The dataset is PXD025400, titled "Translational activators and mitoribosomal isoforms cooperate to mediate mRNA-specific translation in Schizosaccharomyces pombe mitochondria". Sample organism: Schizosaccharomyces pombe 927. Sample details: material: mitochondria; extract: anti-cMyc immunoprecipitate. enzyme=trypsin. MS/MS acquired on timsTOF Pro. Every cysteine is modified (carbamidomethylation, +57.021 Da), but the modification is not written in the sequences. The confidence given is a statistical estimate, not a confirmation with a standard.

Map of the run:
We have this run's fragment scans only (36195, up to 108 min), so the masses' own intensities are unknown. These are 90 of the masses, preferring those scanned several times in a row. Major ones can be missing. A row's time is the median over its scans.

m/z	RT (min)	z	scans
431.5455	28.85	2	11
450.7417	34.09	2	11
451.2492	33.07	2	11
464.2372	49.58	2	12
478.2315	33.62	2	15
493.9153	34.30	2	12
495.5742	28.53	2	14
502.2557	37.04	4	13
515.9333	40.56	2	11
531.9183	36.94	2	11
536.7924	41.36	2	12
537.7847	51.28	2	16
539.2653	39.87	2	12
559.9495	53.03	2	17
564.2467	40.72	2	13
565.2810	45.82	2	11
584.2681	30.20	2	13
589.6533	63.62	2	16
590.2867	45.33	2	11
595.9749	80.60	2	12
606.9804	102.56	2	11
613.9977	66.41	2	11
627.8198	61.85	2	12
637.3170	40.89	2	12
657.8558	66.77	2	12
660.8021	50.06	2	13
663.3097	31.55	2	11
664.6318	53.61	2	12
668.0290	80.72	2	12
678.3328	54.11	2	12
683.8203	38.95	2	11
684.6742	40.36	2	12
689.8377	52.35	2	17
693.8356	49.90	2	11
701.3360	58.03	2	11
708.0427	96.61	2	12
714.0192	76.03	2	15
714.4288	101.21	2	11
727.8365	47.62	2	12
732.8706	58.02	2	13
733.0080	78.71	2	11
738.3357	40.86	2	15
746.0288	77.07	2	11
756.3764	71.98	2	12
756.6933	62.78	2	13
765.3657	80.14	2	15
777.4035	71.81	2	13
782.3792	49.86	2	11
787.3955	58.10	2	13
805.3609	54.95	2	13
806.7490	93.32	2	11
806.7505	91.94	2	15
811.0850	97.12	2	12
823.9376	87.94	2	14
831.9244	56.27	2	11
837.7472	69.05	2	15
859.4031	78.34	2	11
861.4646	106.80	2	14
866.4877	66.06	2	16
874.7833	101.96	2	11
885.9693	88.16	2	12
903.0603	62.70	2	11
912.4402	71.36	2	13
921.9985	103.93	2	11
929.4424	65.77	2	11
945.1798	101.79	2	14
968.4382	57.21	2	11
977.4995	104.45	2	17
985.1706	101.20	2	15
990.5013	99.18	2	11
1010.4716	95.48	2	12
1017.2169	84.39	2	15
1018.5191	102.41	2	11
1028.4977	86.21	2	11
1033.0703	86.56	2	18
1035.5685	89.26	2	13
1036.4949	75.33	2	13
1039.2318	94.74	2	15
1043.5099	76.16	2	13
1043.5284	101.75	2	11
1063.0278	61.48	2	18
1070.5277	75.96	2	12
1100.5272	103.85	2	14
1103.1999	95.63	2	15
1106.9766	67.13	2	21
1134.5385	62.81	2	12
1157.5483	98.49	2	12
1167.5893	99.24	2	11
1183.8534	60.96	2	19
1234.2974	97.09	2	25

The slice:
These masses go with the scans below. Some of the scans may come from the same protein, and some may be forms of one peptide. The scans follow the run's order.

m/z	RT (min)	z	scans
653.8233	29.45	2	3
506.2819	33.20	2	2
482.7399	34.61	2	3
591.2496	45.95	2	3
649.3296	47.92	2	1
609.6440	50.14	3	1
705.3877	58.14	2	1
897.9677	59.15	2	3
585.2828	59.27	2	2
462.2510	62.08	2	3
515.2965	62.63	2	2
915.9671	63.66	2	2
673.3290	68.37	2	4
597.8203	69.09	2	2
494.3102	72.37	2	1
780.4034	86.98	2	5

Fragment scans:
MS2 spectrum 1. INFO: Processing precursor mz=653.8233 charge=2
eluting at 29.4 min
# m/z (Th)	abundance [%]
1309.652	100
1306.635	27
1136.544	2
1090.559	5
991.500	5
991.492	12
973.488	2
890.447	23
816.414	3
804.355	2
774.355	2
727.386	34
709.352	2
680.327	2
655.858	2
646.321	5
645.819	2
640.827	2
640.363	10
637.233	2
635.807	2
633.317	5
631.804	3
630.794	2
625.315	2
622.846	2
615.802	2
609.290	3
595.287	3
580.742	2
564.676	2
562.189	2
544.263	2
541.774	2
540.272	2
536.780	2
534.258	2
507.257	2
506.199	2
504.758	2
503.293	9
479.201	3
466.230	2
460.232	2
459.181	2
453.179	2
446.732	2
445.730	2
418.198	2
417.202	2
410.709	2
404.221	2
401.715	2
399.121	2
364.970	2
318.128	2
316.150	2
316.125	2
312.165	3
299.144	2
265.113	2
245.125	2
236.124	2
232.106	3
Matched peaks: 312.165 y5-NH3(2+) | 316.150 b3 | 404.221 y3 | 417.202 b4 | 445.730 y7(2+) | 503.293 y4 | 536.780 y9-H2O(2+) | 640.363 y5 | 727.386 y6 | 804.355 b7 | 890.447 y7 | 973.488 y8-H2O | 991.492 y8 | 1090.559 y9 | 1306.635 parent
Assignment: SEVTYSHVQTR - 99%
Protein: Uncharacterized protein C19F5.03 (SPBC19F5.03, O60162)

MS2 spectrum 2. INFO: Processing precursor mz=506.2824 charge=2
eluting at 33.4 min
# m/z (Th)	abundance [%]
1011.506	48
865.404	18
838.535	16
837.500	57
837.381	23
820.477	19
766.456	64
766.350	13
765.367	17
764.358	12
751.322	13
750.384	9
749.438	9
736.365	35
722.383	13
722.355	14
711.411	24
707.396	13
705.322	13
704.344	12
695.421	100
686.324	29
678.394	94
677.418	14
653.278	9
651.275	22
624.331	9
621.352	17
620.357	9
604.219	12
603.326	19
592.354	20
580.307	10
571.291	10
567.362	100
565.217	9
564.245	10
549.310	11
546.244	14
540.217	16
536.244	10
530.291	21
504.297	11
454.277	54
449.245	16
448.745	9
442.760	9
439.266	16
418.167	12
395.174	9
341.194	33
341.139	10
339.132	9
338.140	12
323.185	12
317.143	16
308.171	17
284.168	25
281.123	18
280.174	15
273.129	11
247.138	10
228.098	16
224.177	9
Matched peaks: 228.098 b3-H2O | 284.168 y2 | 308.171 int. LGH | 317.143 b4 | 323.185 y3-H2O | 341.194 y3 | 454.277 y4 | 567.362 y5 | 678.394 y6-NH3 | 695.421 y6 | 749.438 y7-NH3 | 766.456 y7 | 820.477 y8-NH3 | 837.500 y8
Assignment: SSAAQILGHK - 99%
Protein: Uncharacterized protein C19F5.03 (SPBC19F5.03, O60162)
Likely interfering peptide: DYRESLTK (2+), giving 564.245 b4 | 651.275 b5 | 764.358 b6 | 865.404 b7

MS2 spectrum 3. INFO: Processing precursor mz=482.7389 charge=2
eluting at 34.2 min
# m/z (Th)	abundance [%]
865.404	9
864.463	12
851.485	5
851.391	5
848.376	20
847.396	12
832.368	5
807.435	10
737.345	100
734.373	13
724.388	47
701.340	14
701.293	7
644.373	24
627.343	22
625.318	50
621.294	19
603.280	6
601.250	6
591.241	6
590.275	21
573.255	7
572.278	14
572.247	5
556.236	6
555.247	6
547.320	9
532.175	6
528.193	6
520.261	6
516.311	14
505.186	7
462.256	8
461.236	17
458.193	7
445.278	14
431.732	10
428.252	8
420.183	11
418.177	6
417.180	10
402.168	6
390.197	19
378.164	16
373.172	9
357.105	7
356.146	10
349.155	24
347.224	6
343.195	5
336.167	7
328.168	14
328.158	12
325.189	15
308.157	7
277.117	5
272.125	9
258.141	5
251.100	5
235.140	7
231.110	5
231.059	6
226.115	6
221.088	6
Matched peaks: 258.141 y2-H2O | 373.172 y3-NH3 | 390.197 y3 | 461.236 y4 | 573.255 y5-NH3 | 590.275 y5 | 737.345 y6 | 847.396 y7-H2O | 848.376 y7-NH3 | 865.404 y7
Assignment: VQFEANEK - 99%
Protein: Uncharacterized protein C19F5.03 (SPBC19F5.03, O60162)
Likely interfering peptide: TGYQAQIGK (2+), giving 445.278 y4 | 516.311 y5 | 644.373 y6 | 807.435 y7

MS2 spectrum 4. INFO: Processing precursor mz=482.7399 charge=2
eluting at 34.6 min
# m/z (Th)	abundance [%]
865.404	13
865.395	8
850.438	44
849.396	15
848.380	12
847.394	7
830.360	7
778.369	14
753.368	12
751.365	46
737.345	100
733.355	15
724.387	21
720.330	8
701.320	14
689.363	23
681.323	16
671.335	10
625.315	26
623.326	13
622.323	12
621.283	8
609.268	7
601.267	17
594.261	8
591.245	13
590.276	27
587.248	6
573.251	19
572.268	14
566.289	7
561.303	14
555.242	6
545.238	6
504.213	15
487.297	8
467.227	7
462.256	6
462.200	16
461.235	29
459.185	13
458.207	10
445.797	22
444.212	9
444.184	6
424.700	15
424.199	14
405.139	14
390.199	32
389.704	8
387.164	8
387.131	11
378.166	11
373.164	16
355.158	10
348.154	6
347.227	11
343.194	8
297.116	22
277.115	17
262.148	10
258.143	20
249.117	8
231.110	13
The same precursor as scan 3 and at about the same time. The peaks in common include that scan's y3, y4, y5, y6 and y7.
Matched peaks: 258.143 y2-H2O | 348.154 int. FEA | 390.199 y3 | 424.199 y7-H2O(2+) | 424.700 y7-H2O(2+) iso1 | 444.212 y4-NH3 | 461.235 y4 | 462.200 int. FEAN | 572.268 y5-H2O | 573.251 y5-NH3 | 590.276 y5 | 737.345 y6 | 847.394 y7-H2O | 848.380 y7-NH3 | 865.404 y7
Assignment: VQFEANEK - 99%
Protein: Uncharacterized protein C19F5.03 (SPBC19F5.03, O60162)

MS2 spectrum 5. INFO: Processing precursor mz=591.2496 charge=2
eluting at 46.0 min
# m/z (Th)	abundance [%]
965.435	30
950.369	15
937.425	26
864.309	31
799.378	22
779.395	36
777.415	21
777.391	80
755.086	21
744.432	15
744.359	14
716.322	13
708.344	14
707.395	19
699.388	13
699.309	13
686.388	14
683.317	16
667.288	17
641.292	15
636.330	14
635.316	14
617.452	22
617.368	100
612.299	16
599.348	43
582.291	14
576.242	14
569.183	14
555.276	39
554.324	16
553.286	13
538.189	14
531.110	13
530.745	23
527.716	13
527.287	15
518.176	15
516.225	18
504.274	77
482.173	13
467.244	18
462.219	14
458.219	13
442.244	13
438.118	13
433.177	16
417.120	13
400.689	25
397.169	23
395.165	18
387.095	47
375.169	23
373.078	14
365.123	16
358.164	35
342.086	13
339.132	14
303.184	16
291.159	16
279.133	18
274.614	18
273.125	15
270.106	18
Matched peaks: 273.125 y2-NH3 | 375.169 int. CLT | 387.095 b3-H2O | 504.274 y4 | 599.348 y5-H2O | 617.368 y5 | 777.391 y6 | 937.425 y7
Assignment: EDCCLTIDR - 99%
Protein: Uncharacterized protein C19F5.03 (SPBC19F5.03, O60162)

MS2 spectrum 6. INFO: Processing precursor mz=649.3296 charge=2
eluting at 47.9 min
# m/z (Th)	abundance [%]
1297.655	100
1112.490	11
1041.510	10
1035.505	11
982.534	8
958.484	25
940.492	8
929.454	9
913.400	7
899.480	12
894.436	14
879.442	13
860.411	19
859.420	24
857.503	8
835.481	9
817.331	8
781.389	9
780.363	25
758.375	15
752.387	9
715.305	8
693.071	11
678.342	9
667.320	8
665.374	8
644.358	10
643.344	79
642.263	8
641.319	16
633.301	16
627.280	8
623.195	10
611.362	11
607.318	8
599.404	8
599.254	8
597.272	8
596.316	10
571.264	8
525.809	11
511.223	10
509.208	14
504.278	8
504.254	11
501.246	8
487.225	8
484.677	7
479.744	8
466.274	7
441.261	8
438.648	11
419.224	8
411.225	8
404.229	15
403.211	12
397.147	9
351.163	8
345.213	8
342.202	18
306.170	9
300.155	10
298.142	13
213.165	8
Matched peaks: 404.229 b4 | 419.224 y4 | 501.246 b5-NH3 | 633.301 b6 | 665.374 y6 | 780.363 b7 | 879.442 b8 | 894.436 y8 | 1041.510 y9 | 1297.655 parent
Assignment: KGAFNDFVNSAK - 90%
Protein: Uncharacterized protein C19F5.03 (SPBC19F5.03, O60162)

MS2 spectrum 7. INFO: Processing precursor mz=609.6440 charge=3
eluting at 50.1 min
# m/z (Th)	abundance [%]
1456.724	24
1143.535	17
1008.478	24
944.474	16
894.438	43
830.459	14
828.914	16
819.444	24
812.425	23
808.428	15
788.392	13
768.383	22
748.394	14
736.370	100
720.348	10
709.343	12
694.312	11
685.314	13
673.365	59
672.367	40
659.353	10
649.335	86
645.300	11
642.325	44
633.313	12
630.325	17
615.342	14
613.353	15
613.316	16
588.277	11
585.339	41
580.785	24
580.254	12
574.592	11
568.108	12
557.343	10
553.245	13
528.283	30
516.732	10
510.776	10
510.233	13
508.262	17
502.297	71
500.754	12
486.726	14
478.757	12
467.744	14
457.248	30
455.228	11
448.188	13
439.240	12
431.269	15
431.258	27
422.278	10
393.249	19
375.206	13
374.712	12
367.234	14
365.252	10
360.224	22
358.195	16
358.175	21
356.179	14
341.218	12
Matched peaks: 360.224 y4 | 374.712 b6(2+) | 431.258 y5 | 457.248 int. PLM[Oxidation]V | 502.297 b4 | 528.283 int. PLM[Oxidation]VA | 580.785 b11-H2O(2+) | 585.339 y7-CH4SO | 642.325 int. PLM[Oxidation]VAN | 649.335 b5 | 672.367 y8-CH4SO | 736.370 y8 | 748.394 b6 | 768.383 y16(2+) | 819.444 b7 | 894.438 y10 | 944.474 y11-CH4SO | 1008.478 y11
Assignment: YKPLM[Oxidation]VANSASM[Oxidation]AAAAAK - 99%
Protein: Uncharacterized protein C19F5.03 (SPBC19F5.03, O60162)

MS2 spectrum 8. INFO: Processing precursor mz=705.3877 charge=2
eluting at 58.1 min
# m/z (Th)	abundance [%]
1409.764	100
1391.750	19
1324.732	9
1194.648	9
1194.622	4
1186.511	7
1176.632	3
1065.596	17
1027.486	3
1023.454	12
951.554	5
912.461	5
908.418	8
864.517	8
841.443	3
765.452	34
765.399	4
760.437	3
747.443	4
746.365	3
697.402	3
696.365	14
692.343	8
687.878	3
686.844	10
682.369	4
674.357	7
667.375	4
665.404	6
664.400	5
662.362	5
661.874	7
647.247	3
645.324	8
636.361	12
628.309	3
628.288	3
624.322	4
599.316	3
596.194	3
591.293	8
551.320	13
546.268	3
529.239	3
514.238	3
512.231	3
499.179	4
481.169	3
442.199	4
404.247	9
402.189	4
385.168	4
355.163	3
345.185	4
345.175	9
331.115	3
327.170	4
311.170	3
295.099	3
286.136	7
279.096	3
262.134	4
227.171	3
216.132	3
Matched peaks: 216.132 b2 | 327.170 b3-H2O | 345.175 b3 | 404.247 y4 | 442.199 b4-NH3 | 551.320 y5 | 628.288 b6-NH3 | 645.324 b6 | 661.874 y12(2+) | 664.400 y6 | 746.365 b7 | 747.443 y7-H2O | 765.452 y7 | 841.443 b8-H2O | 864.517 y8 | 951.554 y9 | 1065.596 y10 | 1176.632 y11-H2O | 1194.648 y11 | 1409.764 parent
Assignment: SKENSVTLFGSIK - 99%
Protein: Uncharacterized protein C19F5.03 (SPBC19F5.03, O60162)

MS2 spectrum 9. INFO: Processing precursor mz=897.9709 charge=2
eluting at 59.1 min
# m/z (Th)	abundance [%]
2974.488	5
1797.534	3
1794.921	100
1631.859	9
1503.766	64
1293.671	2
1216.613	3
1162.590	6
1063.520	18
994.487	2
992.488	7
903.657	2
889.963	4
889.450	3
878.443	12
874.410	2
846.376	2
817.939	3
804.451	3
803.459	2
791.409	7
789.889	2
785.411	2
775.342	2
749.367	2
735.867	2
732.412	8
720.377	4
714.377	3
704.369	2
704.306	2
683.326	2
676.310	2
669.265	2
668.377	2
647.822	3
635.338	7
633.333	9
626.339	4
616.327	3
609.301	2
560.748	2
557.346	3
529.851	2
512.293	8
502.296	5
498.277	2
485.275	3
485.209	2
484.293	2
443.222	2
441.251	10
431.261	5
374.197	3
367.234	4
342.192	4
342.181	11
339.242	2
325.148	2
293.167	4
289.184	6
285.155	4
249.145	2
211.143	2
Matched peaks: 211.143 int. PL | 285.155 int. VAN | 289.184 y3 | 339.242 int. KPL | 431.261 y5 | 441.251 int. PLMV | 484.293 b4-H2O | 485.275 b4-NH3 | 502.296 b4 | 512.293 int. PLMVA | 616.327 b5-NH3 | 633.333 b5 | 720.377 y8 | 732.412 b6 | 791.409 y9 | 803.459 b7 | 878.443 y10 | 889.450 parent-NH3(2+) | 992.488 y11 | 1063.520 y12 | 1162.590 b11 | 1503.766 y16 | 1631.859 y17 | 1794.921 parent
Assignment: YKPLMVANSASMAAAAAK - 99%
Protein: Uncharacterized protein C19F5.03 (SPBC19F5.03, O60162)

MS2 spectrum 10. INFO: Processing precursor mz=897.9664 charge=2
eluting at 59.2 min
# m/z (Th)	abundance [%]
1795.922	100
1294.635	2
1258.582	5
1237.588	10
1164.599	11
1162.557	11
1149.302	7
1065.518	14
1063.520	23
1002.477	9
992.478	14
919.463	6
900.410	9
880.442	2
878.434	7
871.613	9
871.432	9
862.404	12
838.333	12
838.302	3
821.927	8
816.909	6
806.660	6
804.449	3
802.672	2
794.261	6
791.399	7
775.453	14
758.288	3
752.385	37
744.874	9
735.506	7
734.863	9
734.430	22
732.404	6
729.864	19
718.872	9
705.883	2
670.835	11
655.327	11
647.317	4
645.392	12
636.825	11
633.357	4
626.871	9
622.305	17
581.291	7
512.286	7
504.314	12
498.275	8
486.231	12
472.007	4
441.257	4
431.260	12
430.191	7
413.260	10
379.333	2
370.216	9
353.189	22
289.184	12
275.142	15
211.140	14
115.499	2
The same precursor as scan 9 and at about the same time. Shared peaks include scan 9's b6, y3, y5, y9, y10, y11 and y12.
Matched peaks: 275.142 b2-NH3 | 289.184 y3 | 431.260 y5 | 512.286 int. PLMVA | 647.317 b12(2+) | 732.404 b6 | 744.874 b15-H2O(2+) | 752.385 y16(2+) | 791.399 y9 | 878.434 y10 | 992.478 y11 | 1063.520 y12
Assignment: YKPLMVANSASMAAAAAK - 90%
Protein: Uncharacterized protein C19F5.03 (SPBC19F5.03, O60162)

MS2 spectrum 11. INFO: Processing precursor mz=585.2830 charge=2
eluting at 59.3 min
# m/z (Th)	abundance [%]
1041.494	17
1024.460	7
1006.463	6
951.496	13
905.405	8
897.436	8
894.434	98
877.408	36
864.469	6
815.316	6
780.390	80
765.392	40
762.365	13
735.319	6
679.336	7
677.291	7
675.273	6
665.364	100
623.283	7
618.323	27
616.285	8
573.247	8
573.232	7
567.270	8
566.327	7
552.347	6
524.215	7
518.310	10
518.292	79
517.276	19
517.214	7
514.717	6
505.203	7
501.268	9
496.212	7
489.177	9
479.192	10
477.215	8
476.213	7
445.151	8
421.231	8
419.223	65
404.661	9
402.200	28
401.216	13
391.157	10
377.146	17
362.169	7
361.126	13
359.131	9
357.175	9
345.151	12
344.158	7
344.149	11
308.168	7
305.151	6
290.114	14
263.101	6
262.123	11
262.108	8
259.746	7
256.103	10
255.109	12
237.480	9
Relative to scan 6, the neutral mass is about 128.09 Da lighter. The peaks in common include that scan's y4, y6, y8 and y9. Shifted by that mass: that scan's b6 to 505.203 (b5 here).
Matched peaks: 263.101 int. DF | 362.169 int. DFV | 377.146 int. FND | 401.216 y4-H2O | 402.200 y4-NH3 | 419.223 y4 | 476.213 int. NDFV | 501.268 y5-NH3 | 505.203 b5 | 518.292 y5 | 524.215 int. FNDF | 665.364 y6 | 762.365 y7-H2O | 780.390 y7 | 877.408 y8-NH3 | 894.434 y8 | 1024.460 y9-NH3 | 1041.494 y9
Assignment: GAFNDFVNSAK - 99%
Protein: Uncharacterized protein C19F5.03 (SPBC19F5.03, O60162)

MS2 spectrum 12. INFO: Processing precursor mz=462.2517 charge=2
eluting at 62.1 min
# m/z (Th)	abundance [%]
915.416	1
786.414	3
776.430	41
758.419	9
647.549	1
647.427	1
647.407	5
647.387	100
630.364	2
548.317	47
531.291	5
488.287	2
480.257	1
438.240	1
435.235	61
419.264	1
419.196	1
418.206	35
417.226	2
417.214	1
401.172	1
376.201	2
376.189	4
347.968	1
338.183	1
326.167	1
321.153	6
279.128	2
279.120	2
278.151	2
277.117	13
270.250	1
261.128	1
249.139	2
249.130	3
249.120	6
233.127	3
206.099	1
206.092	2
Matched peaks: 249.120 a2 | 277.117 b2 | 321.153 y2-NH3 | 338.183 y2 | 376.189 b3 | 417.226 y3-H2O | 418.206 y3-NH3 | 435.235 y3 | 531.291 y4-NH3 | 548.317 y4 | 630.364 y5-NH3 | 647.387 y5 | 758.419 y6-H2O | 776.430 y6
Assignment: FEVIPYR - 99%
Protein: Uncharacterized protein C19F5.03 (SPBC19F5.03, O60162)

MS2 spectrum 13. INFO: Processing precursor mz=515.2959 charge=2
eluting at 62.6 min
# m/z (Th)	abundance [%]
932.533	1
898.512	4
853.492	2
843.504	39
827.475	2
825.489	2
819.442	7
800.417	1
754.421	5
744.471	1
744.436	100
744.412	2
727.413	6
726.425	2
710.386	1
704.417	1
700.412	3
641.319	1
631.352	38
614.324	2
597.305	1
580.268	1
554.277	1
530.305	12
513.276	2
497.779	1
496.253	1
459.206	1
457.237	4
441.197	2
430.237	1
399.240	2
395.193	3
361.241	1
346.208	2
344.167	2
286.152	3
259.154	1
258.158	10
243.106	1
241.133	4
Matched peaks: 258.158 a2 | 286.152 b2 | 399.240 b3 | 457.237 int. LTNQ | 513.276 y4-NH3 | 530.305 y4 | 597.305 b5-NH3 | 614.324 b5 | 631.352 y5 | 726.425 y6-H2O | 727.413 y6-NH3 | 744.436 y6 | 825.489 y7-H2O | 843.504 y7
Assignment: WVLTNQLR - 99%
Protein: Uncharacterized protein C19F5.03 (SPBC19F5.03, O60162)

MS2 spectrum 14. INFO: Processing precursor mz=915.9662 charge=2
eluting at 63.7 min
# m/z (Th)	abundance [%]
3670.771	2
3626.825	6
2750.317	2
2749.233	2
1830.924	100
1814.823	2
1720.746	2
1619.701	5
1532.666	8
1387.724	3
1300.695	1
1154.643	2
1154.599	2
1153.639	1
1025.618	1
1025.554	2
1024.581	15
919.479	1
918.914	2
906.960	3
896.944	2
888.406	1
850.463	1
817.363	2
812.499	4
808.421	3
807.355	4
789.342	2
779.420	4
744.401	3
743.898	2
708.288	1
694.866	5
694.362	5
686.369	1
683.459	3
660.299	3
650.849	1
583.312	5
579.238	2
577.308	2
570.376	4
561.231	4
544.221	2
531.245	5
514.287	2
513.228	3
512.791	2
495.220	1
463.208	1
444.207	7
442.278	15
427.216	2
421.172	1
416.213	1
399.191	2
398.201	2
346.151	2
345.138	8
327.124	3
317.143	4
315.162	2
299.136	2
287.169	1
Matched peaks: 327.124 b4-H2O | 345.138 b4 | 416.213 a5 | 442.278 y4 | 444.207 b5 | 512.791 y9(2+) | 513.228 b6-H2O | 531.245 b6 | 570.376 y5 | 577.308 y10(2+) | 583.312 int. PDELK | 650.849 y11(2+) | 660.299 b7-H2O | 683.459 y6 | 694.362 y12(2+) | 694.866 y12(2+) iso1 | 743.898 y13(2+) | 744.401 y13(2+) iso1 | 779.420 y14(2+) | 789.342 b8-H2O | 807.355 b8 | 812.499 y7 | 906.960 parent-H2O(2+) | 1024.581 y9 | 1153.639 y10 | 1300.695 y11 | 1387.724 y12 | 1830.924 parent
Assignment: ESGAVSFEPDELKPVAR - 99%
Protein: Uncharacterized protein C19F5.03 (SPBC19F5.03, O60162)

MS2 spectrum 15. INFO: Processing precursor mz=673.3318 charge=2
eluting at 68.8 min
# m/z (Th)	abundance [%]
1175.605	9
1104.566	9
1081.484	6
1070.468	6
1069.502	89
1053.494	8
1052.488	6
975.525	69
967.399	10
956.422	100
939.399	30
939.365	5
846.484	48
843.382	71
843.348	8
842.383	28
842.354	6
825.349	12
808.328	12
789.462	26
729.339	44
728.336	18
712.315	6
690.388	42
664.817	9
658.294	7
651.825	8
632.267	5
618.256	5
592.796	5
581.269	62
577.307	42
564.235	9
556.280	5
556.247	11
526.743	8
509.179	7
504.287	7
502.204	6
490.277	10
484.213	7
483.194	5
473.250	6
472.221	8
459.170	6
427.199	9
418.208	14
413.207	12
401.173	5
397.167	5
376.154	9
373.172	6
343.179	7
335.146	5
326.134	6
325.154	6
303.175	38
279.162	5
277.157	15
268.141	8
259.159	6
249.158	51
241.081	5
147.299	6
Matched peaks: 249.158 a2 | 277.157 b2 | 303.175 y3 | 401.173 y4-NH3 | 418.208 y4 | 504.287 b4 | 526.743 y9-NH3(2+) | 564.235 y5-NH3 | 581.269 y5 | 664.817 parent-NH3(2+) | 728.336 y6 | 825.349 y7-NH3 | 842.383 y7 | 939.399 y8-NH3 | 956.422 y8 | 1052.488 y9-NH3 | 1069.502 y9
Assignment: YILNNFYDGAR - 99%
Protein: Uncharacterized protein C19F5.03 (SPBC19F5.03, O60162)

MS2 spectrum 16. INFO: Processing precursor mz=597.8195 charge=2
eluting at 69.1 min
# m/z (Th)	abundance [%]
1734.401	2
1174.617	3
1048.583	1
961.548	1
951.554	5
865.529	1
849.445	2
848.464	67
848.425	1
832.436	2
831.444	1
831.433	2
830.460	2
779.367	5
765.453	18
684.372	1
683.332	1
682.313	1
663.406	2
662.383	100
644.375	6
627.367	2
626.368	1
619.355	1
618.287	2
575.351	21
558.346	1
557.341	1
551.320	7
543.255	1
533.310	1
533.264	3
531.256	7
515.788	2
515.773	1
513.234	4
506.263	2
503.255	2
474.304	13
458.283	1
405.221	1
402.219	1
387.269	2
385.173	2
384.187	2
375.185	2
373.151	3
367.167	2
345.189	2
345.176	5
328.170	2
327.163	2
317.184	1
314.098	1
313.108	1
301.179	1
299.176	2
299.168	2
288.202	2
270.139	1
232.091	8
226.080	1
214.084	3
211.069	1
Relative to scan 8, the neutral mass is about 215.14 Da lighter. Recurring here: scan 8's y5, y7 and y9.
Matched peaks: 226.080 b2-H2O | 314.098 b3-NH3 | 513.234 b5-H2O | 551.320 y5 | 765.453 y7 | 848.425 b8 | 951.554 y9 | 1048.583 y10-NH3
Assignment: ENSVTLFGSIK - 90%
Protein: Uncharacterized protein C19F5.03 (SPBC19F5.03, O60162)
Likely interfering peptide: SGSLWSTSVLR (2+), giving 288.202 y2 | 345.176 b4 | 474.304 y4 | 531.256 b5 | 575.351 y5 | 618.287 b6 | 662.383 y6 | 848.464 y7 | 961.548 y8

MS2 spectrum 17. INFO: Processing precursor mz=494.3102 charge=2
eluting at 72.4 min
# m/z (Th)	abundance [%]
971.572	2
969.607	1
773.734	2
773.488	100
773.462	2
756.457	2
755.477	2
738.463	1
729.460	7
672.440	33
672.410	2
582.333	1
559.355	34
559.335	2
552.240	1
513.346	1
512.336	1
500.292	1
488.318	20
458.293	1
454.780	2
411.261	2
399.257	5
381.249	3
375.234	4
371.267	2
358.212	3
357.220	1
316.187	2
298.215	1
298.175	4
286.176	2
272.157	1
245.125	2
Matched peaks: 245.125 y2-NH3 | 286.176 int. TLA | 298.175 b3-H2O | 298.215 int. LAL | 316.187 b3 | 358.212 y3-NH3 | 375.234 y3 | 399.257 int. ITLA | 411.261 b4-H2O | 488.318 y4 | 559.355 y5 | 672.440 y6 | 755.477 y7-H2O | 756.457 y7-NH3 | 773.488 y7
Assignment: TITLALISR - 99%
Protein: Uncharacterized protein C19F5.03 (SPBC19F5.03, O60162)

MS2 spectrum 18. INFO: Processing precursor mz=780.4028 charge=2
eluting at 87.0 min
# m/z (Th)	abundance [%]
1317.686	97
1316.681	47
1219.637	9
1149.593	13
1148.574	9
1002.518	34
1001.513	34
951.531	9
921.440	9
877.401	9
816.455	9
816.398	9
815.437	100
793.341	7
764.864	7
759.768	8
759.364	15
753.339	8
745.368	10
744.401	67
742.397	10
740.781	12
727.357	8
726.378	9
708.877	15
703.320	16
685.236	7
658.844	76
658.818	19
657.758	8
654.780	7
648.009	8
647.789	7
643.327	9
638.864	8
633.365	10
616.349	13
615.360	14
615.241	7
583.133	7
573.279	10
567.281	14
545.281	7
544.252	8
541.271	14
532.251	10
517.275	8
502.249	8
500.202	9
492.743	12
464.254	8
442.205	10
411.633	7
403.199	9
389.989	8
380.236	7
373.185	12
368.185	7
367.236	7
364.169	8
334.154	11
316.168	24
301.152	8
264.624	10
Matched peaks: 316.168 int. PAF | 334.154 int. FW | 492.743 y8-NH3(2+) | 502.249 int. PAFW | 541.271 b6-H2O | 573.279 int. PAFWA | 615.360 y5 | 658.844 y11(2+) | 726.378 y6-H2O | 727.357 b7-H2O | 744.401 y6 | 745.368 b7 | 815.437 y7 | 816.398 b8 | 1001.513 y8 | 1002.518 y8 iso1 | 1148.574 y9 | 1219.637 y10 | 1316.681 y11
Assignment: GSVPAFWAEVNNLR - 99%
Protein: Uncharacterized protein C19F5.03 (SPBC19F5.03, O60162)

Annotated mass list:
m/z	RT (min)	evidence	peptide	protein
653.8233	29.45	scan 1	SEVTYSHVQTR	SPBC19F5.03
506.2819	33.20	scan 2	SSAAQILGHK	SPBC19F5.03
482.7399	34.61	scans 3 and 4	VQFEANEK	SPBC19F5.03
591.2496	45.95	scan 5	EDCCLTIDR	SPBC19F5.03
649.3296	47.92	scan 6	KGAFNDFVNSAK	SPBC19F5.03
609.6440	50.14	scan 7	YKPLM[Oxidation]VANSASM[Oxidation]AAAAAK	SPBC19F5.03
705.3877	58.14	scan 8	SKENSVTLFGSIK	SPBC19F5.03
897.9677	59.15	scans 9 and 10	YKPLMVANSASMAAAAAK	SPBC19F5.03
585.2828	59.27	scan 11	GAFNDFVNSAK	SPBC19F5.03
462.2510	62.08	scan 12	FEVIPYR	SPBC19F5.03
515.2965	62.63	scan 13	WVLTNQLR	SPBC19F5.03
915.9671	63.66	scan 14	ESGAVSFEPDELKPVAR	SPBC19F5.03
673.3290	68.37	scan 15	YILNNFYDGAR	SPBC19F5.03
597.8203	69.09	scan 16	ENSVTLFGSIK	SPBC19F5.03
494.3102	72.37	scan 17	TITLALISR	SPBC19F5.03
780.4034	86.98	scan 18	GSVPAFWAEVNNLR	SPBC19F5.03

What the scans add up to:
- Scans 1, 2, 3, 4, 5, 6, 7, 8, 9, 10, 11, 12, 13, 14, 15, 16, 17 and 18: 15 peptides of Uncharacterized protein C19F5.03 (SPBC19F5.03, O60162). These scans cover residues 2-9, 16-54, 68-77, 84-90, 190-198, 236-278, 396-403, 458-469 and 471-481 of its 598 residues.